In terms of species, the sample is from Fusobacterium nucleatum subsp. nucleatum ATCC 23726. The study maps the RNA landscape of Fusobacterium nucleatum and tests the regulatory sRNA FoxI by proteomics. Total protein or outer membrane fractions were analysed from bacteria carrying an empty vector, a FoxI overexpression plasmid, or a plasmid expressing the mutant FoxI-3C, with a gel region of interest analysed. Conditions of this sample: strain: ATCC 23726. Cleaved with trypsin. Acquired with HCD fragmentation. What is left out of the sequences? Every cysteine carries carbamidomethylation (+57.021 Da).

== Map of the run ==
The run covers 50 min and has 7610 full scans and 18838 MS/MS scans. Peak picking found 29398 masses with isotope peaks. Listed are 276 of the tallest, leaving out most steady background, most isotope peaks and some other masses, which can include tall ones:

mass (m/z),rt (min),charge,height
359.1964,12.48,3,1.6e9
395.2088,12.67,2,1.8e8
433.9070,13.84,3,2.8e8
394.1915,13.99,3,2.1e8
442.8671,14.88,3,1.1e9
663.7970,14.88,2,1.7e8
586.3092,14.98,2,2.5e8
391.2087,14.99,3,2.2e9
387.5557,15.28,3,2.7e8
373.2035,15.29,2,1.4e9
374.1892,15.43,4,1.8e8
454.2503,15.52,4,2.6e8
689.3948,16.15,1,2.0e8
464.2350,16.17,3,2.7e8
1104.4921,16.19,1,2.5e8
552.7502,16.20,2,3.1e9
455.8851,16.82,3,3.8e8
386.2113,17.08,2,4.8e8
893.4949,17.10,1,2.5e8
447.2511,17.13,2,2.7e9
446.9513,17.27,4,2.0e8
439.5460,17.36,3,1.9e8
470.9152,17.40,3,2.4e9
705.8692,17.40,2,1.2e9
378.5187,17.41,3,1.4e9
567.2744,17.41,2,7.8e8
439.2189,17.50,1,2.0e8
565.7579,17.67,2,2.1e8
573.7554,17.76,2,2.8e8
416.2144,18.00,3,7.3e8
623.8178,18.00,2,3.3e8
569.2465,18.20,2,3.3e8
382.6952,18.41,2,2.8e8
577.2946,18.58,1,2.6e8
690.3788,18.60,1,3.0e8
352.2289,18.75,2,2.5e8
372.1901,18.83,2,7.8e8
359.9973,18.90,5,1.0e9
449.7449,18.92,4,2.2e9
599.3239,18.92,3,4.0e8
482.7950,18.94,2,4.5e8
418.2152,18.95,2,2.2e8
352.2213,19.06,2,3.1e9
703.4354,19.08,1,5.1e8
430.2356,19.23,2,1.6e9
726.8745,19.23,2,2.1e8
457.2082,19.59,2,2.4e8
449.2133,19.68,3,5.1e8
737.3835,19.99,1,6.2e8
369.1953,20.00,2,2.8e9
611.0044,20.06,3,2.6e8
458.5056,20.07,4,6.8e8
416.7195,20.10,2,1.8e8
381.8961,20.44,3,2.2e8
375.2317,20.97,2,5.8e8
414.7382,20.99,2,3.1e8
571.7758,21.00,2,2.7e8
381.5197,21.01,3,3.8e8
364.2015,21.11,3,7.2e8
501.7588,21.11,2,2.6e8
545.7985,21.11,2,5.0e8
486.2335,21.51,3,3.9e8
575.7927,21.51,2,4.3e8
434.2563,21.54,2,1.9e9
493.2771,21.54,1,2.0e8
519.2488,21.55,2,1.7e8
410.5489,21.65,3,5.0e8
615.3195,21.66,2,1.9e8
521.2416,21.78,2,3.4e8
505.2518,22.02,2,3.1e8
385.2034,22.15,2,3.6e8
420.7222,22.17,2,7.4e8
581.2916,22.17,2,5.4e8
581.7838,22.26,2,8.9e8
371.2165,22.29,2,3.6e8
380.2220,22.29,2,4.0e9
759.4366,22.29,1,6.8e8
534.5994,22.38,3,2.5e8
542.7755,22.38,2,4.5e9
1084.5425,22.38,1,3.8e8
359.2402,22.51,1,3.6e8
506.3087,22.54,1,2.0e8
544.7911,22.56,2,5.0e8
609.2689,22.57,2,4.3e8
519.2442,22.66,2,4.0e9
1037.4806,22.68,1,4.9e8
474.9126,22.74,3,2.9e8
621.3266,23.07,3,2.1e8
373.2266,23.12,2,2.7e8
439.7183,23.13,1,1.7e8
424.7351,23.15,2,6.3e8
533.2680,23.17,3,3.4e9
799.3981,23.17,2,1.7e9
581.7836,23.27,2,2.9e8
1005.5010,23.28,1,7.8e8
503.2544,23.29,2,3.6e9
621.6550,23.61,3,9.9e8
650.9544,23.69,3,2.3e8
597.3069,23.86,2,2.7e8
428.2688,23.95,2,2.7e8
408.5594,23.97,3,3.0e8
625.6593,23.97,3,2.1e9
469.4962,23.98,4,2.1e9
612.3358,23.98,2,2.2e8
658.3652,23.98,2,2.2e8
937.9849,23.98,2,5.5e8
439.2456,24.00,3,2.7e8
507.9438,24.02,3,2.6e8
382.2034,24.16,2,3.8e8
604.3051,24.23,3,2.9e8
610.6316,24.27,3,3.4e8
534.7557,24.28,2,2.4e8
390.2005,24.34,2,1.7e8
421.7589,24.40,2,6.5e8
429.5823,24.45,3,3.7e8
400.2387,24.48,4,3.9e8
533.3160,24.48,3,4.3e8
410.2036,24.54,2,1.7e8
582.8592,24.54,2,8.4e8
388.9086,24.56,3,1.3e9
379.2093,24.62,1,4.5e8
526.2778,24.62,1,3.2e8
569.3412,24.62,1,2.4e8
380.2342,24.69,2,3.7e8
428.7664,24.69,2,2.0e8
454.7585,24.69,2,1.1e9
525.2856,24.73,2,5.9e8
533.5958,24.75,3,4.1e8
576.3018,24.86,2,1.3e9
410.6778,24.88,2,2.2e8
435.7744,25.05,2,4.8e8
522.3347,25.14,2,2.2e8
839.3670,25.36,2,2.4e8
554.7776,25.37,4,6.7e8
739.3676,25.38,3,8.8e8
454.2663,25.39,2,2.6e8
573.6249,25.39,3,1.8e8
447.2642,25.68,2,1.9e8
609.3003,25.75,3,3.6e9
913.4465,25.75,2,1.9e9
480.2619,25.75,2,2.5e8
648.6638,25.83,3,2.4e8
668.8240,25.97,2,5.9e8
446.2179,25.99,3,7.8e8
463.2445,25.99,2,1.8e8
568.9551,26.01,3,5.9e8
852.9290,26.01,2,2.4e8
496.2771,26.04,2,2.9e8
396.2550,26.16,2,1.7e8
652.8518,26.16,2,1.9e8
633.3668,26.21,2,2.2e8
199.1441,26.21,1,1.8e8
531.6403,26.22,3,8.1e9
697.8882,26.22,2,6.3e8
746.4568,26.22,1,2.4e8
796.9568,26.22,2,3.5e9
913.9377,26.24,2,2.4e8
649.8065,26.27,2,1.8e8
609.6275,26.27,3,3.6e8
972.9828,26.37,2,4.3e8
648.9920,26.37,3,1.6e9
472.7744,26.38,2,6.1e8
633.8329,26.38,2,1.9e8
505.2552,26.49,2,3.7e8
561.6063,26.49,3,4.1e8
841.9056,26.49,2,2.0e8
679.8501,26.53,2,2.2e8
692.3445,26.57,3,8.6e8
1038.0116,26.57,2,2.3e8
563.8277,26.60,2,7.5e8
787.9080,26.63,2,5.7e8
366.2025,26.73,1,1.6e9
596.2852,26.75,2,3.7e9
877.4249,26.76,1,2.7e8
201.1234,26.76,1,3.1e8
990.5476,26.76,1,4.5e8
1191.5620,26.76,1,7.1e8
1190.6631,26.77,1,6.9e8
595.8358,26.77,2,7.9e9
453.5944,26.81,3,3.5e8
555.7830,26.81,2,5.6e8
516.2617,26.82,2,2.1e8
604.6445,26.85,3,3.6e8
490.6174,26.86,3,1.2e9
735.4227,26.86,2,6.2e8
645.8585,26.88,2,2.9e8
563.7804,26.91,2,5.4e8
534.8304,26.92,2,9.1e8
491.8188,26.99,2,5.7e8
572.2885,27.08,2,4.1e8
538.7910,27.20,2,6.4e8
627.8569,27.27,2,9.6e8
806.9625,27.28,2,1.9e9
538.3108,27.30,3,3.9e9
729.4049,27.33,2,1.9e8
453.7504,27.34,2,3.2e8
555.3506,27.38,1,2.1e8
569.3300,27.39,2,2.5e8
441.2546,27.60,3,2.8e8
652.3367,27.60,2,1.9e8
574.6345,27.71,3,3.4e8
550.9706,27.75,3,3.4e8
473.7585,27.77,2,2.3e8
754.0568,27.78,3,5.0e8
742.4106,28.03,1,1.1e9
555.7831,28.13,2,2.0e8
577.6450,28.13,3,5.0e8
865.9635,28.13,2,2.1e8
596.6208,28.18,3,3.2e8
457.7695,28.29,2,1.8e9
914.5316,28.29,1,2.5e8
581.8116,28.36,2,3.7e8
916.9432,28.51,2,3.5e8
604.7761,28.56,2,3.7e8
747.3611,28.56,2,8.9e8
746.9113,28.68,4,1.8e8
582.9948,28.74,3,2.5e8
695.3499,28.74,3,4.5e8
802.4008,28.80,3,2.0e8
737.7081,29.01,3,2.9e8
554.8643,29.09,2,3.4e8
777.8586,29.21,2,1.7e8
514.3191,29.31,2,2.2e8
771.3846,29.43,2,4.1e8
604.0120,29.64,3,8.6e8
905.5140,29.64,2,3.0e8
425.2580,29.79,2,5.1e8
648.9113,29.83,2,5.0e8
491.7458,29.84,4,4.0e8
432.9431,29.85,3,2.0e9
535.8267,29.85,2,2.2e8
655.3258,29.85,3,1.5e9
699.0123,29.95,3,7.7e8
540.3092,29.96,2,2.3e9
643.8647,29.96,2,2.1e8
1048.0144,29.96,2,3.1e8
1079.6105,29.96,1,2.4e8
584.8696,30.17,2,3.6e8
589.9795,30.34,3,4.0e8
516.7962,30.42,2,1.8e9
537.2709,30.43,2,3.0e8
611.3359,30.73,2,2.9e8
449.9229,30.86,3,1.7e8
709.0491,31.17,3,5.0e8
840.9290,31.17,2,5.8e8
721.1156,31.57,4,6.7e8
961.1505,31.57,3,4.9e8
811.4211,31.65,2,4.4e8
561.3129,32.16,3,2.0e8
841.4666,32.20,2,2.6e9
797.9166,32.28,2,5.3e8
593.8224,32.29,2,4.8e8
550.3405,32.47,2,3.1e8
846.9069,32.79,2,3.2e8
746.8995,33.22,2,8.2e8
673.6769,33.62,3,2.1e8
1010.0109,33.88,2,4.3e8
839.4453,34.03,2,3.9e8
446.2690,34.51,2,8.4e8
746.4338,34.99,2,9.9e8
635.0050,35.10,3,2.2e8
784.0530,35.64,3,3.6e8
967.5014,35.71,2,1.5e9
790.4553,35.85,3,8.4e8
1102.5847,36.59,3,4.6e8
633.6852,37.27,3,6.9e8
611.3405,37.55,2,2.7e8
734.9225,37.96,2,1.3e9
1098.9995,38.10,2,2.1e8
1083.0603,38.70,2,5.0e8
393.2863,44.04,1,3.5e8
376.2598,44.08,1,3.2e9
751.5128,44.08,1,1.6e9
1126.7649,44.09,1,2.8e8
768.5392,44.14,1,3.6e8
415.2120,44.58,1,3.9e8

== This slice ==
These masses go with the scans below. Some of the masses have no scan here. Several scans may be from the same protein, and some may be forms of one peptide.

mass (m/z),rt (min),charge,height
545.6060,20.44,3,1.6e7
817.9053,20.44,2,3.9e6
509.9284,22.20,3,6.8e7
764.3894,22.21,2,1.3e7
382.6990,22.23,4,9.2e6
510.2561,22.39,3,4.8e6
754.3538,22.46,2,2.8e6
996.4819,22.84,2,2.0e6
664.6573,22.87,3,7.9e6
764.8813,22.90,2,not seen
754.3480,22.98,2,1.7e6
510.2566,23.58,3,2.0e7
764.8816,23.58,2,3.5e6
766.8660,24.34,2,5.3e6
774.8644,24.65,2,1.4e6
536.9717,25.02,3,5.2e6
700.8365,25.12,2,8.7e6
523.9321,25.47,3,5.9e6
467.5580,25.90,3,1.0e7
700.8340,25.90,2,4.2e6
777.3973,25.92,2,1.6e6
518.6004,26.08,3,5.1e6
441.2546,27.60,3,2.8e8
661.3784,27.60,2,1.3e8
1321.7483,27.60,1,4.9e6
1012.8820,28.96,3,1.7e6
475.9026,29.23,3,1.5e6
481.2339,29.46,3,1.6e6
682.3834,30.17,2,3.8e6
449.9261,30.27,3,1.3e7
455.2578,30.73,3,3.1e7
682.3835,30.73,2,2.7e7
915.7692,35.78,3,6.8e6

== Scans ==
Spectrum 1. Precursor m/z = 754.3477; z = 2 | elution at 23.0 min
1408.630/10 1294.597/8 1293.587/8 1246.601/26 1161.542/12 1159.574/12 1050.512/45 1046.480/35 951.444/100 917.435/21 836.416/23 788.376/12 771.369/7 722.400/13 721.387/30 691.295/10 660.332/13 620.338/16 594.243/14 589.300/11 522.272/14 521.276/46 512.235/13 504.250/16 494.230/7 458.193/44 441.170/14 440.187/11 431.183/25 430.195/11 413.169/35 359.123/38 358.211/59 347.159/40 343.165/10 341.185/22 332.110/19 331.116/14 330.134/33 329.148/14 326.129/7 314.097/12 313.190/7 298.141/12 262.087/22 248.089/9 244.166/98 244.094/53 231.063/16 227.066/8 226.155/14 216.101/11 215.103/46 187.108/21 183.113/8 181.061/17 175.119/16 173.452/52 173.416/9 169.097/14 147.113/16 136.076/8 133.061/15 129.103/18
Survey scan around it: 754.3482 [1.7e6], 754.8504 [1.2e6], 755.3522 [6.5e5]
Leading candidate: VDN(deam)QVDDTVYNPK [75%]; else VDNQ(deam)VDDTVYNPK [25%]
Positional isomers that this scan does not fully resolve.
Protein: DegT/DnrJ/EryC1/StrS aminotransferase family protein (degT, D5RFH1)
Explained peaks for the leading candidate: 129.103 (y1-18); 136.076 (imm. Y); 147.113 (y1); 187.108 (a2); 215.103 (b2); 226.155 (y2-18); 231.063 (int DN(deam)); 244.094 (int N(deam)Q); 244.166 (y2); 314.097 (int DDT-18); 330.134 (b3); 332.110 (int DDT); 341.185 (y3-17); 358.211 (y3); 359.123 (int DN(deam)Q); 430.195 (a4); 441.170 (b4-17); 458.193 (b4); 504.250 (y4-17); 521.276 (y4); 620.338 (y5); 721.387 (y6); 836.416 (y7); 951.444 (y8); 1050.512 (y9); 1161.542 (y10-17); 1293.587 (y11); 1294.597 (y11 13C); 1408.630 (y12)

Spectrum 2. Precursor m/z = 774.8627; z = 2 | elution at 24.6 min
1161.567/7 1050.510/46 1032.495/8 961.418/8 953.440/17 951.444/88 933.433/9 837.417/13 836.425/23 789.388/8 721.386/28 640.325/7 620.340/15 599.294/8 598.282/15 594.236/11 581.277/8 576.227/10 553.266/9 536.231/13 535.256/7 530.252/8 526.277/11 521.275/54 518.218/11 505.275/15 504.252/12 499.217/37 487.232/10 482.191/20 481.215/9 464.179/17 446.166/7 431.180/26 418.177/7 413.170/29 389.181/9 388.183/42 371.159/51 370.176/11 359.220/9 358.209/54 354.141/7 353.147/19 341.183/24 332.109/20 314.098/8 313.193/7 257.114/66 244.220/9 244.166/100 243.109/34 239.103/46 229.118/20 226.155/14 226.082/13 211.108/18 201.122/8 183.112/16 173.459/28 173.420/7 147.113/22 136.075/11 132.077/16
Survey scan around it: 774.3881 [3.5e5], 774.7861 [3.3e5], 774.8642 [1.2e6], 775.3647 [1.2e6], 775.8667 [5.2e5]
Leading candidate: (ac)-VDNQVDDTVYNPK [85%]
Protein: DegT/DnrJ/EryC1/StrS aminotransferase family protein (degT, D5RFH1)
Explained peaks: 136.075 (imm. Y); 147.113 (y1); 183.112 (int TV-18); 201.122 (int TV); 226.155 (y2-18); 229.118 (a2); 239.103 (b2-18); 243.109 (int NQ); 244.166 (y2); 257.114 (b2); 314.098 (int DDT-18); 332.109 (int DDT); 341.183 (y3-17); 353.147 (b3-18); 358.209 (y3); 371.159 (b3); 431.180 (int VDDT); 482.191 (b4-17); 499.217 (b4); 504.252 (y4-17); 521.275 (y4); 581.277 (y10-17(2+)); 598.282 (b5); 620.340 (y5); 721.386 (y6); 836.425 (y7); 933.433 (y8-18); 951.444 (y8); 1032.495 (y9-18); 1050.510 (y9)

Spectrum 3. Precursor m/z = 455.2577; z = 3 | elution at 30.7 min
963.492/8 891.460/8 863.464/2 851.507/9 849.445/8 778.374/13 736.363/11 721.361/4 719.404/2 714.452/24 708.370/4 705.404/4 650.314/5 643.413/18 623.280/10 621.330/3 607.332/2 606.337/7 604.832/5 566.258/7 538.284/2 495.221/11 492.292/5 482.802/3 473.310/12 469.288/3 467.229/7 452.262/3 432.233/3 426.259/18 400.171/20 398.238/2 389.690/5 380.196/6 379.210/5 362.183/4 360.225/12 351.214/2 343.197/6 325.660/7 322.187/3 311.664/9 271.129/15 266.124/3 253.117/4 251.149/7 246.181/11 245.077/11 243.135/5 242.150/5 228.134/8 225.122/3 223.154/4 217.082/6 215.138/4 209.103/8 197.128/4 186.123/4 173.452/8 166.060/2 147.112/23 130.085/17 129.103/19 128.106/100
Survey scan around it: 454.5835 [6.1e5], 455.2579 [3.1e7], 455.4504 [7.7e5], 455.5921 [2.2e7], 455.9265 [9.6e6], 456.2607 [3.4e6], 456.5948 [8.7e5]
Leading candidate: (ac)-LDELHAGILNVK [90%]
Protein: DegT/DnrJ/EryC1/StrS aminotransferase family protein (degT, D5RFH1)
Explained peaks: 128.106 (a1); 129.103 (y1-18); 130.085 (y1-17); 147.112 (y1); 209.103 (int HA); 217.082 (int DE-28); 223.154 (int LH-28); 228.134 (int LN); 242.150 (int AGI); 243.135 (a2); 245.077 (int DE); 246.181 (y2); 251.149 (int LH); 253.117 (b2-18); 266.124 (int HAG); 271.129 (b2); 322.187 (int LHA); 325.660 (b5(2+)); 343.197 (y3-17); 360.225 (y3); 362.183 (int ELH-18); 379.210 (int LHAG); 380.196 (int ELH); 389.690 (b7(2+)); 398.238 (int GILN); 400.171 (b3); 426.259 (y8(2+)); 473.310 (y4); 482.802 (y9(2+)); 495.221 (int DELH); 604.832 (y11(2+)); 643.413 (y6); 650.314 (b5); 714.452 (y7); 778.374 (b7); 851.507 (y8); 863.464 (a8); 891.460 (b8)

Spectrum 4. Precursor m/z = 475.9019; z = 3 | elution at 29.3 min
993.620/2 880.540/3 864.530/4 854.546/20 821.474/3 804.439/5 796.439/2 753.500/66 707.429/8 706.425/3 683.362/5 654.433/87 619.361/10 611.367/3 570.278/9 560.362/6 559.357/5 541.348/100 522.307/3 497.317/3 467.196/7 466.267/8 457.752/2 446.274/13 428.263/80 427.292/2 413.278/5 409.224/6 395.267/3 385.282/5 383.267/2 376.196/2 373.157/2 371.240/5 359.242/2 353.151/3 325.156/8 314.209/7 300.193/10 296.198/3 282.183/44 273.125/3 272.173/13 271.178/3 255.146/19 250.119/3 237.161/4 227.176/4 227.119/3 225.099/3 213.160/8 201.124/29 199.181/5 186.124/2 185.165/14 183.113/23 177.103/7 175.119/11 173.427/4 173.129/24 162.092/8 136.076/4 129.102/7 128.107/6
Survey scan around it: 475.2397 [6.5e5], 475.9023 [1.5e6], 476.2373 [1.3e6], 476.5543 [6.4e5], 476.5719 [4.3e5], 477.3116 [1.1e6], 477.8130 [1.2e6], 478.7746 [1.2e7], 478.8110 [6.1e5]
Leading candidate: (+26)-YYNYLIGHNSR [40%]
Protein: DegT/DnrJ/EryC1/StrS aminotransferase family protein (degT, D5RFH1), if the peptide is right
Explained peaks: 136.076 (imm. Y); 162.092 (a1); 175.119 (y1); 325.156 (a2); 353.151 (b2); 376.196 (y3); 467.196 (b3); 570.278 (y5); 683.362 (y6); 796.439 (y7)

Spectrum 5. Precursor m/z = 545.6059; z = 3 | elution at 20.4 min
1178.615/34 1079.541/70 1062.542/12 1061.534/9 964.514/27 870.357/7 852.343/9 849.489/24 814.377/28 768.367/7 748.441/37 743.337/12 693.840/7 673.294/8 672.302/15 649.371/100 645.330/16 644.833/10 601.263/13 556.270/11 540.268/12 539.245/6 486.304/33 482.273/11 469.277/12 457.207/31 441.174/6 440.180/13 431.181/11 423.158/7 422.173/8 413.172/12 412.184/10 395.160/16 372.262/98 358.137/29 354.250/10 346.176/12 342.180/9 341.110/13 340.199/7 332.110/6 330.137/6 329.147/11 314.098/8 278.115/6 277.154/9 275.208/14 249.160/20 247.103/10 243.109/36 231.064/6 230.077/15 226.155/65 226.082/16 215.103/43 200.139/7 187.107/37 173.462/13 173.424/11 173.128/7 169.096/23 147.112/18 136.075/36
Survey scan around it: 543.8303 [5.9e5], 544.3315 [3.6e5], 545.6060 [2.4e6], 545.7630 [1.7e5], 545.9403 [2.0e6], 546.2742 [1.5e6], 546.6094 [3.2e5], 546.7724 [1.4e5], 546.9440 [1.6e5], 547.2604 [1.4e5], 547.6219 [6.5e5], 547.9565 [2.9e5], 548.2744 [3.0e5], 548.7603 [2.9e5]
Leading candidate: VDNQVDDTVYNPKK [99%]
Protein: DegT/DnrJ/EryC1/StrS aminotransferase family protein (degT, D5RFH1)
Explained peaks: 136.075 (imm. Y); 147.112 (y1); 187.107 (a2); 215.103 (b2); 226.155 (int PK); 230.077 (int DN); 231.064 (int DD); 243.109 (int NQ); 275.208 (y2); 278.115 (int YN); 314.098 (int DDT-18); 329.147 (b3); 332.110 (int DDT); 340.199 (int NPK); 342.180 (int NQV); 354.250 (y3-18); 358.137 (int DNQ); 372.262 (y3); 431.181 (int VDDT); 440.180 (b4-17); 457.207 (b4); 469.277 (y4-17); 486.304 (y4); 539.245 (b5-17); 540.268 (y9(2+)); 556.270 (b5); 644.833 (y11-18(2+)); 645.330 (y11-17(2+)); 649.371 (y5); 748.441 (y6); 768.367 (y13(2+)); 849.489 (y7); 870.357 (b8-17); 964.514 (y8); 1061.534 (y9-18); 1062.542 (y9-18 13C); 1079.541 (y9); 1178.615 (y10)

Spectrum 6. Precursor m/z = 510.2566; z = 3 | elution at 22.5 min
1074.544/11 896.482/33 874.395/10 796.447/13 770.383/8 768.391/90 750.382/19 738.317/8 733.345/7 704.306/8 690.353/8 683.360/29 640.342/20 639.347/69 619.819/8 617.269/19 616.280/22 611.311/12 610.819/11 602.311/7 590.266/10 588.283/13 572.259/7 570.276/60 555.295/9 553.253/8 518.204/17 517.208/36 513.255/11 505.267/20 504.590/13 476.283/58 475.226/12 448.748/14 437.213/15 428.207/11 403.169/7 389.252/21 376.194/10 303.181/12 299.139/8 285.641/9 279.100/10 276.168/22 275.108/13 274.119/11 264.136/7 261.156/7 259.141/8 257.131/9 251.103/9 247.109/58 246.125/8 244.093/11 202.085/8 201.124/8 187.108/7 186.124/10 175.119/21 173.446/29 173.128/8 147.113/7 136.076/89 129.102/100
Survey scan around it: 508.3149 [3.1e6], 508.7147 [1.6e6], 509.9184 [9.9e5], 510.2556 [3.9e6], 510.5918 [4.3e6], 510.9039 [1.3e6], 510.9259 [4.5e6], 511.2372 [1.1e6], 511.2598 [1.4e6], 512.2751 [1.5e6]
Leading candidate: KYYN(deam)YLIGHNSR [95%]
Protein: DegT/DnrJ/EryC1/StrS aminotransferase family protein (degT, D5RFH1)
Explained peaks: 136.076 (imm. Y); 175.119 (y1); 257.131 (y4(2+)); 285.641 (y5(2+)); 376.194 (y3); 505.267 (int N(deam)YLI); 513.255 (y4); 553.253 (y5-17); 570.276 (y5); 683.360 (y6); 796.447 (y7); 1074.544 (y9)

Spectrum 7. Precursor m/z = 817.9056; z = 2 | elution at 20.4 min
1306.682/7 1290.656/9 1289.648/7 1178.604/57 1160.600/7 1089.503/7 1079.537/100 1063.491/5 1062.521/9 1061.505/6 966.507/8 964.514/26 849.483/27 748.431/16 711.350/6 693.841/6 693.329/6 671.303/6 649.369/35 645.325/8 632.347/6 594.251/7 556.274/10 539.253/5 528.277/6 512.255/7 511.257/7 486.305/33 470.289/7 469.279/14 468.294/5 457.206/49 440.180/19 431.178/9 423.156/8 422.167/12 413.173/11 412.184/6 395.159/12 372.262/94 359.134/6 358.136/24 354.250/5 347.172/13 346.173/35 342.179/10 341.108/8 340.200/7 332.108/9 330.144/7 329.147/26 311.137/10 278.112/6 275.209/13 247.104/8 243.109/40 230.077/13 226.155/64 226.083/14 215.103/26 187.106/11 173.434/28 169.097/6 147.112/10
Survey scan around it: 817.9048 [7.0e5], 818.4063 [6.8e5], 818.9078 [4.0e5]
Same neutral mass as scan 5, in a different charge state and at about the same time. Shared peaks include scan 5's y3, y4, y5, y6, y7, y8, y9 and y10.
Leading candidate: VDNQVDDTVYNPKK [99%]
Protein: DegT/DnrJ/EryC1/StrS aminotransferase family protein (degT, D5RFH1)
Explained peaks: 147.112 (y1); 187.106 (a2); 215.103 (b2); 226.155 (int PK); 230.077 (int DN); 243.109 (int NQ); 275.209 (y2); 278.112 (int YN); 311.137 (b3-18); 329.147 (b3); 332.108 (int DDT); 340.200 (int NPK); 342.179 (int NQV); 354.250 (y3-18); 358.136 (int DNQ); 372.262 (y3); 431.178 (int VDDT); 440.180 (b4-17); 457.206 (b4); 468.294 (y4-18); 469.279 (y4-17); 486.305 (y4); 528.277 (a5); 539.253 (b5-17); 556.274 (b5); 632.347 (y5-17); 645.325 (y11-17(2+)); 649.369 (y5); 671.303 (b6); 748.431 (y6); 849.483 (y7); 964.514 (y8); 1062.521 (y9-17); 1079.537 (y9); 1160.600 (y10-18); 1178.604 (y10); 1289.648 (y11-17); 1290.656 (y11-17 13C); 1306.682 (y11)

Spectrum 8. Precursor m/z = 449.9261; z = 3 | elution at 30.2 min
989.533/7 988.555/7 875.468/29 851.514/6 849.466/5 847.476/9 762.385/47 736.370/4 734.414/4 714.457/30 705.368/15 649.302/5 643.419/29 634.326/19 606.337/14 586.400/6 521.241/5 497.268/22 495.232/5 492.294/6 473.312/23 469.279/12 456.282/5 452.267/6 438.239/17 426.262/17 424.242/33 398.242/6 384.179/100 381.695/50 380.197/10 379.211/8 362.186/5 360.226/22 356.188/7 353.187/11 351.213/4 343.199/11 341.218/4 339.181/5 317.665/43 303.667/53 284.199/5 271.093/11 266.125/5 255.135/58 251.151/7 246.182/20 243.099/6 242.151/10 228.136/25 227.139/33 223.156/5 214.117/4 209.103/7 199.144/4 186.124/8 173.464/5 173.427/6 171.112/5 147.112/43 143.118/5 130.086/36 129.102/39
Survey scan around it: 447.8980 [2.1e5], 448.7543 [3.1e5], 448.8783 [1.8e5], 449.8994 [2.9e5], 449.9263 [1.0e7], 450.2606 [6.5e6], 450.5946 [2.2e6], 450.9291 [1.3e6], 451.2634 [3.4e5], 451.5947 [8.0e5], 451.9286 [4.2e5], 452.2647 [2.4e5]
Compared with scan 3, this peptide measures about 15.99 Da lighter. The peaks in common include scan 3's y1, y2, y3, y4, y6, y7, y8 and y8(2+). Shifted by that mass, divided by the ion's charge: that scan's b2 to 255.135, b3 to 384.179, b5 to 634.326, b5(2+) to 317.665, b7 to 762.385.
Leading candidate: (+26)-LDELHAGILNVK [85%]
Protein: DegT/DnrJ/EryC1/StrS aminotransferase family protein (degT, D5RFH1)
Explained peaks: 129.102 (y1-18); 130.086 (y1-17); 143.118 (int GI-28); 147.112 (y1); 171.112 (int GI); 209.103 (int HA); 223.156 (int LH-28); 227.139 (a2); 228.136 (int LN); 242.151 (int AGI); 246.182 (y2); 251.151 (int LH); 255.135 (b2); 266.125 (int HAG); 284.199 (int GIL); 317.665 (b5(2+)); 343.199 (y3-17); 353.187 (b6(2+)); 356.188 (a3); 360.226 (y3); 362.186 (int ELH-18); 379.211 (int LHAG); 380.197 (int ELH); 381.695 (b7(2+)); 384.179 (b3); 398.242 (int GILN); 426.262 (y8(2+)); 438.239 (b8(2+)); 456.282 (y4-17); 473.312 (y4); 497.268 (b4); 586.400 (y5); 634.326 (b5); 643.419 (y6); 705.368 (b6); 714.457 (y7); 762.385 (b7); 847.476 (a8); 851.514 (y8); 875.468 (b8); 988.555 (b9)

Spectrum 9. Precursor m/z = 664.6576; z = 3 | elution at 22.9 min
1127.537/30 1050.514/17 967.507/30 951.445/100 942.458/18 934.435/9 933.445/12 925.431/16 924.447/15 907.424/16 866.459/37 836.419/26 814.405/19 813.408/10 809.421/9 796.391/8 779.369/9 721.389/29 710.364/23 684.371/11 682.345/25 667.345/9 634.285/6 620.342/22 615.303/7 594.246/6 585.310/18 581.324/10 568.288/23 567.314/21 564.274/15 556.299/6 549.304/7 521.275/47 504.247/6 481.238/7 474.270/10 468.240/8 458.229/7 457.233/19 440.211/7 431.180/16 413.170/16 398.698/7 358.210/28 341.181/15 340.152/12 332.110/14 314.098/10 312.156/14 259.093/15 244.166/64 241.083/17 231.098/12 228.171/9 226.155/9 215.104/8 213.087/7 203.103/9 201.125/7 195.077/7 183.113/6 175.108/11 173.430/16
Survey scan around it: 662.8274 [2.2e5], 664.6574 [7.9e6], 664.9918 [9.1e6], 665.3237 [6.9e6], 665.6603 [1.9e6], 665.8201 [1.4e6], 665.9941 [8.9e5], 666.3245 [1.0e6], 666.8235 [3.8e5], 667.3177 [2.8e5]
Compared with scan 2, the neutral mass is about 443.24 Da heavier. Recurring here: scan 2's y2, y3, y4, y5, y6, y7, y8 and y9. Moved by the same mass: scan 2's b3 to 814.405 (b7 here), b4 to 942.458 (b8 here).
Leading candidate: EEVKVDNQVDDTVYNPK [99%]
Protein: DegT/DnrJ/EryC1/StrS aminotransferase family protein (degT, D5RFH1)
Explained peaks: 183.113 (int TV-18); 201.125 (int TV); 215.104 (int VD); 226.155 (y2-18); 228.171 (int VK); 231.098 (a2); 241.083 (b2-18); 244.166 (y2); 259.093 (b2); 314.098 (int DDT-18); 332.110 (int DDT); 340.152 (b3-18); 341.181 (y3-17); 358.210 (y3); 398.698 (b7-18(2+)); 431.180 (int VDDT); 504.247 (y4-17); 521.275 (y4); 567.314 (b5-18); 620.342 (y5); 682.345 (b6-18); 721.389 (y6); 796.391 (b7-18); 814.405 (b7); 836.419 (y7); 924.447 (b8-18); 925.431 (b8-17); 942.458 (b8); 951.445 (y8); 1050.514 (y9)

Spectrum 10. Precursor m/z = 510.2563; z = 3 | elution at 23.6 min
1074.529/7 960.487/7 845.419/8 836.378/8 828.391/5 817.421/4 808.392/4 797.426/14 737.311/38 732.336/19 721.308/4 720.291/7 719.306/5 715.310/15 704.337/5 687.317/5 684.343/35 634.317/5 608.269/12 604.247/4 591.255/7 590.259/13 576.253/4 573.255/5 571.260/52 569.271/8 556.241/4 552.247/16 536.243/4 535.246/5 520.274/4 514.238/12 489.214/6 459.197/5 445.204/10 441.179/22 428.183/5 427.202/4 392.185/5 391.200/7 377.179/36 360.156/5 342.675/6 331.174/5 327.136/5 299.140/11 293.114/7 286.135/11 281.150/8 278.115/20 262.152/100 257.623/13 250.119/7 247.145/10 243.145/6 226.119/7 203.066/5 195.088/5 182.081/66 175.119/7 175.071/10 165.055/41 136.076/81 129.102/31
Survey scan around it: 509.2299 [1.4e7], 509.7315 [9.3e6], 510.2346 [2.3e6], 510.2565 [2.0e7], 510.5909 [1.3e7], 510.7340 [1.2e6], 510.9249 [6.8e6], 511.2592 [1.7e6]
Leading candidate: KYYNYLIGHN(deam)SR [99%]
Protein: DegT/DnrJ/EryC1/StrS aminotransferase family protein (degT, D5RFH1)
Explained peaks: 136.076 (imm. Y); 175.071 (int N(deam)S-28); 175.119 (y1); 195.088 (int GH); 203.066 (int N(deam)S); 250.119 (int YN-28); 257.623 (y4(2+)); 262.152 (y2); 278.115 (int YN); 286.135 (y5(2+)); 299.140 (int YY-28); 327.136 (int YY); 342.675 (y6(2+)); 360.156 (y3-17); 377.179 (y3); 391.200 (int NYL); 441.179 (int YYN); 514.238 (y4); 552.247 (b4-17); 569.271 (b4); 571.260 (y5); 684.343 (y6); 704.337 (a5); 715.310 (b5-17); 732.336 (b5); 797.426 (y7); 817.421 (a6); 828.391 (b6-17); 845.419 (b6); 960.487 (y8); 1074.529 (y9)

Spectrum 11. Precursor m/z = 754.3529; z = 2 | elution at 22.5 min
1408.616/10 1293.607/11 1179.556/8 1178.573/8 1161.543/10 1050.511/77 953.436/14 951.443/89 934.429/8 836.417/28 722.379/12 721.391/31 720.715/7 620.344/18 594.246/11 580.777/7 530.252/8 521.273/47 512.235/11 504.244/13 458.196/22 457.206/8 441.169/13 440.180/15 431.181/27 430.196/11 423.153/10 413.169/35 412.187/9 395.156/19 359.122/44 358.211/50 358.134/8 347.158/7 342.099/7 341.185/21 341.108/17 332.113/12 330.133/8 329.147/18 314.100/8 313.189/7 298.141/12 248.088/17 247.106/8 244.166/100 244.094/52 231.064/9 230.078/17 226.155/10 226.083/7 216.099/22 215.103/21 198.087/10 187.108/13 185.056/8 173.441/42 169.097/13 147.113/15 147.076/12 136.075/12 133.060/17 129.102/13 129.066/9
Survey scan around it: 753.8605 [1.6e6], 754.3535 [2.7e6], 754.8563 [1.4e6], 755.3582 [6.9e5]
Leading candidate: VDNQ(deam)VDDTVYNPK [45%]; else VDN(deam)QVDDTVYNPK [45%]; else VDNQVDDTVYNPK selected as M+1 [10%]
Protein: DegT/DnrJ/EryC1/StrS aminotransferase family protein (degT, D5RFH1)
Explained peaks for the leading candidate: 129.102 (y1-18); 136.075 (imm. Y); 147.113 (y1); 187.108 (a2); 215.103 (b2); 216.099 (int NQ(deam)-28); 226.155 (y2-18); 230.078 (int DN); 244.094 (int NQ(deam)); 244.166 (y2); 329.147 (b3); 341.185 (y3-17); 358.211 (y3); 359.122 (int DNQ(deam)); 431.181 (int VDDT); 440.180 (b4-18); 504.244 (y4-17); 521.273 (y4); 620.344 (y5); 721.391 (y6); 836.417 (y7); 951.443 (y8); 1050.511 (y9); 1161.543 (y10-18); 1179.556 (y10); 1293.607 (y11); 1408.616 (y12)

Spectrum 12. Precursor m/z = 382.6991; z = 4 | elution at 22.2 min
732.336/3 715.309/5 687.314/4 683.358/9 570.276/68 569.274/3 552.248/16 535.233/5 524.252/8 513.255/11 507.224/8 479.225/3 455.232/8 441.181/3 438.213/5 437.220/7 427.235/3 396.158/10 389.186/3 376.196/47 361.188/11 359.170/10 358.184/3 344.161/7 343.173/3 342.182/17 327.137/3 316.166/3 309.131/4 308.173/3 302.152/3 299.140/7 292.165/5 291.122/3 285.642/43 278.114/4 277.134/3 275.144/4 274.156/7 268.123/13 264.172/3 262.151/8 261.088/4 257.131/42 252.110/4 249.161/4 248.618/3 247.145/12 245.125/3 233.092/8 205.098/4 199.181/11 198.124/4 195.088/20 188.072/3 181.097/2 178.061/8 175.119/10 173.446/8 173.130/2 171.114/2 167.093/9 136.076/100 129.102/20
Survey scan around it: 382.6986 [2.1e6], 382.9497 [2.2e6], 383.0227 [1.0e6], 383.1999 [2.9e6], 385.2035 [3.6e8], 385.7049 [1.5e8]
Compared with scan 10, this peptide measures about 0.98 Da lighter. The peaks in common include that scan's b4, b5, y1 and y2. Moved by the same mass, divided by the ion's charge: scan 10's y3 to 376.196, y4 to 513.255, y4(2+) to 257.131, y5 to 570.276, y5(2+) to 285.642.
Leading candidate: KYYNYLIGHNSR [99%]
Protein: DegT/DnrJ/EryC1/StrS aminotransferase family protein (degT, D5RFH1)
Explained peaks: 136.076 (imm. Y); 167.093 (int GH-28); 171.114 (int IG); 175.119 (y1); 195.088 (int GH); 245.125 (y2-17); 248.618 (y4-17(2+)); 252.110 (int HN); 257.131 (y4(2+)); 262.151 (y2); 264.172 (a2); 274.156 (b2-18); 275.144 (b2-17); 278.114 (int YN); 285.642 (y5(2+)); 292.165 (b2); 299.140 (int YY-28); 308.173 (int IGH); 309.131 (int GHN); 327.137 (int YY); 342.182 (y6(2+)); 358.184 (y3-18); 359.170 (y3-17); 376.196 (y3); 427.235 (a3); 437.220 (b3-18); 441.181 (int YYN); 455.232 (b3); 513.255 (y4); 552.248 (b4-17); 569.274 (b4); 570.276 (y5); 683.358 (y6); 715.309 (b5-17); 732.336 (b5)

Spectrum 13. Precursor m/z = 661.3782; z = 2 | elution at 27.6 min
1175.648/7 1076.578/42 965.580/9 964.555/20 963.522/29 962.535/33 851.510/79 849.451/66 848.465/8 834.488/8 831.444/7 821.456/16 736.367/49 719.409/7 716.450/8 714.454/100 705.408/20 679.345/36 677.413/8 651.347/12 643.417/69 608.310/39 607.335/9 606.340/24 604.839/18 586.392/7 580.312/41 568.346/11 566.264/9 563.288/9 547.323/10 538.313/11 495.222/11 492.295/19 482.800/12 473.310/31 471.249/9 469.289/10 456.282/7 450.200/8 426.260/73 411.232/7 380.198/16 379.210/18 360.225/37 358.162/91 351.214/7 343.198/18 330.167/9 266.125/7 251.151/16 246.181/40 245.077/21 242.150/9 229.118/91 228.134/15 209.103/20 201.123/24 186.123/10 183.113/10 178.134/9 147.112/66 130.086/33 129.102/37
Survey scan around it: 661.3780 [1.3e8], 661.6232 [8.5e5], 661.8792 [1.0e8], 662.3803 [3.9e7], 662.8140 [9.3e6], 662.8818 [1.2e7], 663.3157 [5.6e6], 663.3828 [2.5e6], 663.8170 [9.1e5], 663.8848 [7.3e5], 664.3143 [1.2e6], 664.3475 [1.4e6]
Against scan 8, the neutral mass is about 26.01 Da lighter. Shared peaks include that scan's y2, y3, y4, y5, y6, y7, y8 and y8(2+). Shifted by that mass: that scan's b2 to 229.118, b3 to 358.162, b4 to 471.249, b5 to 608.310, b6 to 679.345.
Leading candidate: LDELHAGILNVK [99%]
Protein: DegT/DnrJ/EryC1/StrS aminotransferase family protein (degT, D5RFH1)
Explained peaks: 129.102 (y1-18); 130.086 (y1-17); 147.112 (y1); 201.123 (a2); 209.103 (int HA); 228.134 (int LN); 229.118 (b2); 242.150 (int AGI); 245.077 (int DE); 246.181 (y2); 251.151 (int LH); 266.125 (int HAG); 330.167 (a3); 343.198 (y3-17); 358.162 (b3); 360.225 (y3); 379.210 (int LHAG); 426.260 (y8(2+)); 456.282 (y4-17); 471.249 (b4); 473.310 (y4); 482.800 (y9(2+)); 495.222 (int DELH); 538.313 (y10-18(2+)); 547.323 (y10(2+)); 580.312 (a5); 586.392 (y5); 604.839 (y11(2+)); 608.310 (b5); 643.417 (y6); 651.347 (a6); 679.345 (b6); 714.454 (y7); 736.367 (b7); 821.456 (a8); 831.444 (b8-18); 834.488 (y8-17); 849.451 (b8); 851.510 (y8); 962.535 (b9); 1076.578 (b10); 1175.648 (b11)

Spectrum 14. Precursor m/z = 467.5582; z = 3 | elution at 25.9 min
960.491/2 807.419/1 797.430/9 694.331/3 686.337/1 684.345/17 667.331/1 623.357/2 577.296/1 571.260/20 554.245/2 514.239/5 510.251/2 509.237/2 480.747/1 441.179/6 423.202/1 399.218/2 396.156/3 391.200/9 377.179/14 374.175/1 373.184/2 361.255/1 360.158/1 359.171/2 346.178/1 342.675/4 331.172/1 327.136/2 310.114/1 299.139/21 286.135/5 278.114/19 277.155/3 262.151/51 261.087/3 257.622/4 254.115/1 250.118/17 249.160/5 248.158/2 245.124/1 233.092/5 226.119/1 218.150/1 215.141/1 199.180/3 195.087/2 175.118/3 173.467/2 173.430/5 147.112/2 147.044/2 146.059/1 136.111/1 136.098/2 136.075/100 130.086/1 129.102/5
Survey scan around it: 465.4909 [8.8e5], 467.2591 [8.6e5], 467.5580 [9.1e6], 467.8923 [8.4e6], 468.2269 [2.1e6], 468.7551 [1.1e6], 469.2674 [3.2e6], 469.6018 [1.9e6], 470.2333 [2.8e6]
Relative to scan 10, this peptide measures about 128.09 Da lighter. Recurring here: that scan's y4, y4(2+), y5, y5(2+), y6, y6(2+), y7 and y8. Shifted by that mass: that scan's b4 to 441.179 (b3 here).
Leading candidate: YYNYLIGHN(deam)SR [99%]
Protein: DegT/DnrJ/EryC1/StrS aminotransferase family protein (degT, D5RFH1)
Explained peaks: 136.075 (imm. Y); 175.118 (y1); 195.087 (int GH); 245.124 (y2-17); 249.160 (int YL-28); 250.118 (int YN-28); 257.622 (y4(2+)); 262.151 (y2); 277.155 (int YL); 278.114 (int YN); 286.135 (y5(2+)); 299.139 (a2); 310.114 (int GHN(deam)); 327.136 (b2); 342.675 (y6(2+)); 359.171 (y3-18); 360.158 (y3-17); 377.179 (y3); 391.200 (int NYL); 399.218 (y7(2+)); 423.202 (int IGHN(deam)); 441.179 (b3); 480.747 (y8(2+)); 514.239 (y4); 571.260 (y5); 684.345 (y6); 797.430 (y7); 960.491 (y8)

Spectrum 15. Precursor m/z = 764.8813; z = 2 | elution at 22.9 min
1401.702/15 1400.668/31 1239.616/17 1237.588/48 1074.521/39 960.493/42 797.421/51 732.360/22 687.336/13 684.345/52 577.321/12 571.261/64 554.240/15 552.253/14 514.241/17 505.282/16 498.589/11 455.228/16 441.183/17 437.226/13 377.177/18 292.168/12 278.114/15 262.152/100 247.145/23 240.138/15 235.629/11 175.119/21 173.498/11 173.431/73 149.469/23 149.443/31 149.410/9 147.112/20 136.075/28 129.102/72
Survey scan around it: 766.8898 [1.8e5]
Same neutral mass as scan 10, in a different charge state. The peaks in common include that scan's y2, y3, y4, y5, y6, y7, y8 and y9.
Leading candidate: KYYNYLIGHN(deam)SR [99%]
Protein: DegT/DnrJ/EryC1/StrS aminotransferase family protein (degT, D5RFH1)
Explained peaks: 136.075 (imm. Y); 175.119 (y1); 262.152 (y2); 278.114 (int YN); 292.168 (b2); 377.177 (y3); 437.226 (b3-18); 455.228 (b3); 514.241 (y4); 552.253 (b4-17); 554.240 (y5-17); 571.261 (y5); 684.345 (y6); 797.421 (y7); 960.493 (y8); 1074.521 (y9); 1237.588 (y10); 1400.668 (y11)

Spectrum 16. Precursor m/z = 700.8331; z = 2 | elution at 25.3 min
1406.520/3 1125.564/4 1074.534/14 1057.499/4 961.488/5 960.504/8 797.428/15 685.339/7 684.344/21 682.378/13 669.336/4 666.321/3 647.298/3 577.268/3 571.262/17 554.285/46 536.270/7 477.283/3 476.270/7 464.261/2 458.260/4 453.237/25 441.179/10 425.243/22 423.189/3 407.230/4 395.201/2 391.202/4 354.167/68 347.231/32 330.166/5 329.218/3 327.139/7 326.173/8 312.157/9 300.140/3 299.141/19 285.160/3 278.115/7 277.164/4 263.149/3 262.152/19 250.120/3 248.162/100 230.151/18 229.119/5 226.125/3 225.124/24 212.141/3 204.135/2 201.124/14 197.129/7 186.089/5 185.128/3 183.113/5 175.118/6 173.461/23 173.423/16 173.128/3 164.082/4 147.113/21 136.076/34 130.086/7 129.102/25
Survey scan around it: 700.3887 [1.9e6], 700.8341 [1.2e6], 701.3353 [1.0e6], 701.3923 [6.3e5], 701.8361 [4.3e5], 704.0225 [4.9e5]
The same neutral mass as scan 14, in a different charge state. The peaks in common include that scan's b2, b3, y1, y2, y5, y6, y7 and y8.
Leading candidate: YYNYLIGHN(deam)SR [95%]
Protein: DegT/DnrJ/EryC1/StrS aminotransferase family protein (degT, D5RFH1)
Explained peaks: 136.076 (imm. Y); 175.118 (y1); 262.152 (y2); 299.141 (a2); 327.139 (b2); 391.202 (int NYL); 441.179 (b3); 571.262 (y5); 684.344 (y6); 797.428 (y7); 960.504 (y8); 1057.499 (y9-17); 1074.534 (y9)

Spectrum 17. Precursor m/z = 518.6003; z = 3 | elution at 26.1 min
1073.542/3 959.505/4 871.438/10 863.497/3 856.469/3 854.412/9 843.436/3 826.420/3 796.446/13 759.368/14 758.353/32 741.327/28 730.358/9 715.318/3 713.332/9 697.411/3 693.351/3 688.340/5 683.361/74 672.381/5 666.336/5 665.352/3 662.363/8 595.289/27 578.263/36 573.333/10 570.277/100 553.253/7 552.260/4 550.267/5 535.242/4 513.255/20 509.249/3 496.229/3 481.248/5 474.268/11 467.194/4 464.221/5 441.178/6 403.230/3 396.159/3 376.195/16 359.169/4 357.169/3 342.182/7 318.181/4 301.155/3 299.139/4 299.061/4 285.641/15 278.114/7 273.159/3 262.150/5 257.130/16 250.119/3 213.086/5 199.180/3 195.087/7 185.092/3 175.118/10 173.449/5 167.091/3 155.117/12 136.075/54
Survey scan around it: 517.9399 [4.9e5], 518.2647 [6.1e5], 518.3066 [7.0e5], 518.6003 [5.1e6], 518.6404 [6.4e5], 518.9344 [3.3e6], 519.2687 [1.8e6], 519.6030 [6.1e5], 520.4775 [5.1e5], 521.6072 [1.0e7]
Against scan 12, this peptide measures about 26.01 Da heavier. Recurring here: that scan's y2, y3, y4, y4(2+), y5, y5(2+), y6 and y6(2+). Shifted by that mass: that scan's b2 to 318.181, b3 to 481.248, b4 to 595.289, b5 to 758.353.
Leading candidate: (+26)-KYYNYLIGHNSR [90%]
Protein: DegT/DnrJ/EryC1/StrS aminotransferase family protein (degT, D5RFH1)
Explained peaks: 136.075 (imm. Y); 155.117 (b1); 167.091 (int GH-28); 175.118 (y1); 195.087 (int GH); 250.119 (int YN-28); 257.130 (y4(2+)); 262.150 (y2); 278.114 (int YN); 285.641 (y5(2+)); 301.155 (b2-17); 318.181 (b2); 342.182 (y6(2+)); 359.169 (y3-17); 376.195 (y3); 441.178 (int YYN); 464.221 (b3-17); 481.248 (b3); 496.229 (y4-17); 513.255 (y4); 552.260 (y5-18); 553.253 (y5-17); 570.277 (y5); 578.263 (b4-17); 595.289 (b4); 665.352 (y6-18); 666.336 (y6-17); 683.361 (y6); 730.358 (a5); 741.327 (b5-17); 758.353 (b5); 796.446 (y7); 843.436 (a6); 854.412 (b6-17); 871.438 (b6); 959.505 (y8); 1073.542 (y9)

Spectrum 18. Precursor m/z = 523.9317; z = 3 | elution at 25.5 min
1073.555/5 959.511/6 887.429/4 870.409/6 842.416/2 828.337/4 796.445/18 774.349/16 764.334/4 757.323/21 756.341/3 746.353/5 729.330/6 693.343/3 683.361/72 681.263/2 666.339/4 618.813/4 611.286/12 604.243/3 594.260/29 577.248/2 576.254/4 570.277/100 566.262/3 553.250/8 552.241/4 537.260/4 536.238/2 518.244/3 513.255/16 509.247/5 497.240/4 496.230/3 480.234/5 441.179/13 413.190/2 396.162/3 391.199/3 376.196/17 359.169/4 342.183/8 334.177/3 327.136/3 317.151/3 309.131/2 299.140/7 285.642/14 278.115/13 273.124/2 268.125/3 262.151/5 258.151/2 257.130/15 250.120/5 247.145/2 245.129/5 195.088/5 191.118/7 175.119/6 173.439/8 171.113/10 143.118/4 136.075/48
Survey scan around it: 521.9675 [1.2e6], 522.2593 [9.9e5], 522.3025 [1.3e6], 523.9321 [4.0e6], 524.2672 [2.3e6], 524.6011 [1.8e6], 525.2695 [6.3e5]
Against scan 12, this peptide measures about 42.01 Da heavier. Recurring here: scan 12's y2, y3, y4, y4(2+), y5, y5(2+), y6 and y6(2+). Moved by the same mass: that scan's b2 to 334.177, b3 to 497.240, b4 to 611.286, b5 to 774.349.
Leading candidate: (ac)-KYYNYLIGHNSR [90%]
Protein: DegT/DnrJ/EryC1/StrS aminotransferase family protein (degT, D5RFH1)
Explained peaks: 136.075 (imm. Y); 143.118 (a1); 171.113 (b1); 175.119 (y1); 195.088 (int GH); 245.129 (y2-17); 250.120 (int YN-28); 257.130 (y4(2+)); 262.151 (y2); 278.115 (int YN); 285.642 (y5(2+)); 299.140 (int YY-28); 309.131 (int GHN); 317.151 (b2-17); 327.136 (int YY); 334.177 (b2); 342.183 (y6(2+)); 359.169 (y3-17); 376.196 (y3); 391.199 (int NYL); 396.162 (int GHNS); 441.179 (int YYN); 496.230 (y4-17); 497.240 (b3); 513.255 (y4); 553.250 (y5-17); 570.277 (y5); 594.260 (b4-17); 604.243 (int YYNY); 611.286 (b4); 618.813 (y10(2+)); 666.339 (y6-17); 683.361 (y6); 746.353 (a5); 756.341 (b5-18); 757.323 (b5-17); 774.349 (b5); 796.445 (y7); 870.409 (b6-17); 887.429 (b6); 959.511 (y8); 1073.555 (y9)

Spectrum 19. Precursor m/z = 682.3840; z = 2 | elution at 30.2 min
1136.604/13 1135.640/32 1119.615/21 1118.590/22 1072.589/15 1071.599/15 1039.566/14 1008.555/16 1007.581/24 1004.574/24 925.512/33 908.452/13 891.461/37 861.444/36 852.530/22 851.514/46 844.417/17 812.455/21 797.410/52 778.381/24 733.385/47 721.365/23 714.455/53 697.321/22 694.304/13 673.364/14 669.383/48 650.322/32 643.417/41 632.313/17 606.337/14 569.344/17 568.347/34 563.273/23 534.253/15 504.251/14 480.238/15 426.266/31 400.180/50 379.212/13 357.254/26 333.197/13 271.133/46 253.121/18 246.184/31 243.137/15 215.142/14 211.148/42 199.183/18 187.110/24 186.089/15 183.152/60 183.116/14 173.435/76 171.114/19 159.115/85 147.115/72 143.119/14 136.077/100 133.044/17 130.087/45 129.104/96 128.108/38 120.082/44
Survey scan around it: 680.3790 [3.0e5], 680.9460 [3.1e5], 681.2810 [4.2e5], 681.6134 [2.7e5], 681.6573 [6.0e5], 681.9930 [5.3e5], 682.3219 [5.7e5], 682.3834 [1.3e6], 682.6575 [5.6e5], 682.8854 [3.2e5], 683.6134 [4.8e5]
The same neutral mass as scan 3, in a different charge state and at about the same time. The peaks in common include that scan's b7, b8, y1, y2, y6, y7, y8 and y8(2+).
Leading candidate: (ac)-LDELHAGILNVK [80%]
Protein: DegT/DnrJ/EryC1/StrS aminotransferase family protein (degT, D5RFH1), if the peptide is right
Explained peaks: 128.108 (a1); 129.104 (y1-18); 130.087 (y1-17); 147.115 (y1); 243.137 (a2); 246.184 (y2); 253.121 (b2-18); 271.133 (b2); 379.212 (int LHAG); 400.180 (b3); 426.266 (y8(2+)); 632.313 (b5-18); 643.417 (y6); 650.322 (b5); 673.364 (p-18(2+)); 714.455 (y7); 721.365 (b6); 778.381 (b7); 851.514 (y8); 891.461 (b8); 1118.590 (b10)

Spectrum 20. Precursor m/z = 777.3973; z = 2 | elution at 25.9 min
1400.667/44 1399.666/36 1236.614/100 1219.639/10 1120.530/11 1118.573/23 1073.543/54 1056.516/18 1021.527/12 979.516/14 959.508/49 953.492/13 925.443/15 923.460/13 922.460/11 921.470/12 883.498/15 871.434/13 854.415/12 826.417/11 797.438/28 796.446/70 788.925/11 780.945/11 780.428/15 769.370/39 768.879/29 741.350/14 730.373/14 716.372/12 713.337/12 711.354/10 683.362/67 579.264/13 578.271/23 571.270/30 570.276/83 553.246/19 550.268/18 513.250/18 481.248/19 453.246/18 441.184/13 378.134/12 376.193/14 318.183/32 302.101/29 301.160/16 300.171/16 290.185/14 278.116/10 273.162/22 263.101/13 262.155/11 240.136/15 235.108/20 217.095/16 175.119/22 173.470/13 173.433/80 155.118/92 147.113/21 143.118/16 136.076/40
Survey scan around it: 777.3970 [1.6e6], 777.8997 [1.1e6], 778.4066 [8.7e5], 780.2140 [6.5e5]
The same neutral mass as scan 17, at another charge and at about the same time. Recurring here: scan 17's y2, y3, y4, y5, y6, y7, y8 and y9.
Leading candidate: (+26)-KYYNYLIGHNSR [90%]
Protein: DegT/DnrJ/EryC1/StrS aminotransferase family protein (degT, D5RFH1)
Explained peaks: 136.076 (imm. Y); 155.118 (b1); 175.119 (y1); 262.155 (y2); 278.116 (int YN); 290.185 (a2); 300.171 (b2-18); 301.160 (b2-17); 318.183 (b2); 376.193 (y3); 453.246 (a3); 481.248 (b3); 513.250 (y4); 553.246 (y5-17); 570.276 (y5); 578.271 (b4-17); 683.362 (y6); 768.879 (p-17(2+)); 796.446 (y7); 854.415 (b6-17); 871.434 (b6); 959.508 (y8); 1056.516 (y9-17); 1073.543 (y9); 1236.614 (y10); 1399.666 (y11); 1400.667 (y11 13C)

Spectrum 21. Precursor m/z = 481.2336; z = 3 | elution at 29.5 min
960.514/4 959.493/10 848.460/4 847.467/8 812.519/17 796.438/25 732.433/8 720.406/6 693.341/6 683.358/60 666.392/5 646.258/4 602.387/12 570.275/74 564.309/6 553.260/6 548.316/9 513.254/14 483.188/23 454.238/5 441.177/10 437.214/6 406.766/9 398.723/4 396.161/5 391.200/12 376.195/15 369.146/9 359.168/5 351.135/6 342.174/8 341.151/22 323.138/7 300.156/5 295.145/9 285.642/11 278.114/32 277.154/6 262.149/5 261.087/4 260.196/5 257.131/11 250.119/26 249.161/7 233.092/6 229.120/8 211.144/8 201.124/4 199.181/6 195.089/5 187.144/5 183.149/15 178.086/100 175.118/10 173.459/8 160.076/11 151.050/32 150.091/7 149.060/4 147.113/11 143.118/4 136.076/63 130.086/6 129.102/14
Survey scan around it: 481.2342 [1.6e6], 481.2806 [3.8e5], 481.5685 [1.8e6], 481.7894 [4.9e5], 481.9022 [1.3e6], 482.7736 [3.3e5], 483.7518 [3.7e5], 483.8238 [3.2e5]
Relative to scan 18, this peptide measures about 128.09 Da lighter. Recurring here: that scan's y3, y4, y4(2+), y5, y5(2+), y6, y7 and y8. Moved by the same mass: scan 18's b3 to 369.146 (b2 here), b4 to 483.188 (b3 here), b5 to 646.258 (b4 here).
Leading candidate: (ac)-YYNYLIGHNSR [85%]
Protein: DegT/DnrJ/EryC1/StrS aminotransferase family protein (degT, D5RFH1)
Explained peaks: 136.076 (imm. Y); 175.118 (y1); 178.086 (a1); 195.089 (int GH); 249.161 (int YL-28); 250.119 (int YN-28); 257.131 (y4(2+)); 262.149 (y2); 277.154 (int YL); 278.114 (int YN); 285.642 (y5(2+)); 341.151 (a2); 351.135 (b2-18); 359.168 (y3-17); 369.146 (b2); 376.195 (y3); 391.200 (int NYL); 396.161 (int GHNS); 398.723 (y7(2+)); 441.177 (int YNY); 483.188 (b3); 513.254 (y4); 570.275 (y5); 646.258 (b4); 683.358 (y6); 796.438 (y7); 959.493 (y8)

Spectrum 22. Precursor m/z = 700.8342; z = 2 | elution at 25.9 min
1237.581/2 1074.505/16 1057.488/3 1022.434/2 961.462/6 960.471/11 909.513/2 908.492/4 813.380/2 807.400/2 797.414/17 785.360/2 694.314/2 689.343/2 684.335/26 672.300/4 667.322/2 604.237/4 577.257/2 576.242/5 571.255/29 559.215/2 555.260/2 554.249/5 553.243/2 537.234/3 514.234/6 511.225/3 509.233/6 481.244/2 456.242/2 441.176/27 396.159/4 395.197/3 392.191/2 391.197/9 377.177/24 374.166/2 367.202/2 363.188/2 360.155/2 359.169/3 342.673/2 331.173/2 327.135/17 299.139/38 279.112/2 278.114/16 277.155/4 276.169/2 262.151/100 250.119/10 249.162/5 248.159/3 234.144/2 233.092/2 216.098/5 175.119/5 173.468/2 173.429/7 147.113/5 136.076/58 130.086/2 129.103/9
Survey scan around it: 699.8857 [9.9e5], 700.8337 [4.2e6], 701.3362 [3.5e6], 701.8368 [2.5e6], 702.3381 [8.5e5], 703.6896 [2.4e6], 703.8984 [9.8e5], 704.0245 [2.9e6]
The same neutral mass as scan 14, at another charge and at about the same time. Recurring here: that scan's y2, y3, y4, y5, y6, y6(2+), y7 and y8.
Leading candidate: YYNYLIGHN(deam)SR [99%]
Protein: DegT/DnrJ/EryC1/StrS aminotransferase family protein (degT, D5RFH1)
Explained peaks: 136.076 (imm. Y); 175.119 (y1); 250.119 (int YN-28); 262.151 (y2); 277.155 (int YL); 278.114 (int YN); 299.139 (a2); 327.135 (b2); 342.673 (y6(2+)); 359.169 (y3-18); 360.155 (y3-17); 377.177 (y3); 391.197 (int NYL); 441.176 (b3); 514.234 (y4); 553.243 (y5-18); 571.255 (y5); 576.242 (a4); 604.237 (b4); 667.322 (y6-17); 684.335 (y6); 797.414 (y7); 813.380 (b6-17); 960.471 (y8); 1057.488 (y9-17); 1237.581 (y10)

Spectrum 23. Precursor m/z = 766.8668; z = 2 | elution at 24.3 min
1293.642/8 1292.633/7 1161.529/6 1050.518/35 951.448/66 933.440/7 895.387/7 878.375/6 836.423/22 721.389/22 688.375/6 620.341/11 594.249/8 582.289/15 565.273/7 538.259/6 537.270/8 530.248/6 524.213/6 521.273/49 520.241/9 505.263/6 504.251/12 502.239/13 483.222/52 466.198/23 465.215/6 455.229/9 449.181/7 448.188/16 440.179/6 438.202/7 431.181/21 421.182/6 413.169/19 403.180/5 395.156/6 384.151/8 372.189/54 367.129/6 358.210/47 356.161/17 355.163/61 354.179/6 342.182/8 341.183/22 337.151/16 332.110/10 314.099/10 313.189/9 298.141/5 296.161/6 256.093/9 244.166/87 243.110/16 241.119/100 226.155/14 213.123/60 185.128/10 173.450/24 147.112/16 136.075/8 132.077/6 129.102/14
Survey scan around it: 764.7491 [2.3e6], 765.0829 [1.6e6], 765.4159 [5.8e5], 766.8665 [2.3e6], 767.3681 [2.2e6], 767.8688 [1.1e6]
Against scan 2, the neutral mass is about 15.99 Da lighter. Shared peaks include scan 2's y2, y3, y4, y5, y6, y7, y8 and y9. Shifted by that mass: that scan's b2 to 241.119, b3 to 355.163, b4 to 483.222, b5 to 582.289.
Leading candidate: (+26)-VDNQVDDTVYNPK [80%]
Protein: DegT/DnrJ/EryC1/StrS aminotransferase family protein (degT, D5RFH1), if the peptide is right
Explained peaks: 129.102 (y1-18); 136.075 (imm. Y); 147.112 (y1); 213.123 (a2); 226.155 (y2-18); 241.119 (b2); 243.110 (int NQ); 244.166 (y2); 314.099 (int DDT-18); 332.110 (int DDT); 337.151 (b3-18); 341.183 (y3-17); 355.163 (b3); 358.210 (y3); 431.181 (int VDDT); 455.229 (a4); 465.215 (b4-18); 466.198 (b4-17); 483.222 (b4); 504.251 (y4-17); 521.273 (y4); 582.289 (b5); 620.341 (y5); 721.389 (y6); 836.423 (y7); 895.387 (b8-18); 933.440 (y8-18); 951.448 (y8); 1050.518 (y9); 1161.529 (y10-17); 1292.633 (y11); 1293.642 (y11 13C)

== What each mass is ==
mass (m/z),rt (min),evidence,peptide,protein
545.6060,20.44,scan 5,VDNQVDDTVYNPKK,degT
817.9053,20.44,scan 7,VDNQVDDTVYNPKK,degT
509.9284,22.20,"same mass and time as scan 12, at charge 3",KYYNYLIGHNSR,degT
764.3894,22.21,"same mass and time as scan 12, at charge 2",KYYNYLIGHNSR,degT
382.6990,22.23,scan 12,KYYNYLIGHNSR,degT
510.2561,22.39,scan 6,KYYN(deam)YLIGHNSR,degT
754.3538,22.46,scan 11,VDNQ(deam)VDDTVYNPK (modification uncertain),degT
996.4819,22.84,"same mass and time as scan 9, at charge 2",EEVKVDNQVDDTVYNPK,degT
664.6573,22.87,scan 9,EEVKVDNQVDDTVYNPK,degT
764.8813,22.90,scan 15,KYYNYLIGHN(deam)SR,degT
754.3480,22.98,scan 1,VDN(deam)QVDDTVYNPK (site uncertain),degT
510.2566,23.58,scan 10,KYYNYLIGHN(deam)SR,degT
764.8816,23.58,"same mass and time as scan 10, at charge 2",KYYNYLIGHN(deam)SR,degT
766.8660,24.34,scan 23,(+26)-VDNQVDDTVYNPK (uncertain),"degT, if the peptide is right"
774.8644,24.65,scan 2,(ac)-VDNQVDDTVYNPK,degT
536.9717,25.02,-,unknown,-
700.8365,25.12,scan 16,YYNYLIGHN(deam)SR,degT
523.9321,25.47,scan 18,(ac)-KYYNYLIGHNSR,degT
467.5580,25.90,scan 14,YYNYLIGHN(deam)SR,degT
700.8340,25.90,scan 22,YYNYLIGHN(deam)SR,degT
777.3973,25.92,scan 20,(+26)-KYYNYLIGHNSR,degT
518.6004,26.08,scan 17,(+26)-KYYNYLIGHNSR,degT
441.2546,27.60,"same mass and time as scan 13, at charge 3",LDELHAGILNVK,degT
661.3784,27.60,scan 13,LDELHAGILNVK,degT
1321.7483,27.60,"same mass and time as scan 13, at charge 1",LDELHAGILNVK,degT
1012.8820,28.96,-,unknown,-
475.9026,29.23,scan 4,(+26)-YYNYLIGHNSR (only a guess),"degT, if the peptide is right"
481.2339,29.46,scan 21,(ac)-YYNYLIGHNSR,degT
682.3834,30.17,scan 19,(ac)-LDELHAGILNVK (uncertain),"degT, if the peptide is right"
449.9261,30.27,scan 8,(+26)-LDELHAGILNVK,degT
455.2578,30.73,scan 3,(ac)-LDELHAGILNVK,degT
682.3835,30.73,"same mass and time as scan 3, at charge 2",(ac)-LDELHAGILNVK,degT
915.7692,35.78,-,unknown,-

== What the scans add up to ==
- Scans 1, 2, 3, 5, 6, 7, 8, 9, 10, 11, 12, 13, 14, 15, 16, 17, 18, 20, 21 and 22: 6 peptides of DegT/DnrJ/EryC1/StrS aminotransferase family protein (degT, D5RFH1). These scans cover residues 239-279 of its 402 residues. Scans 4, 19 and 23 may belong here too.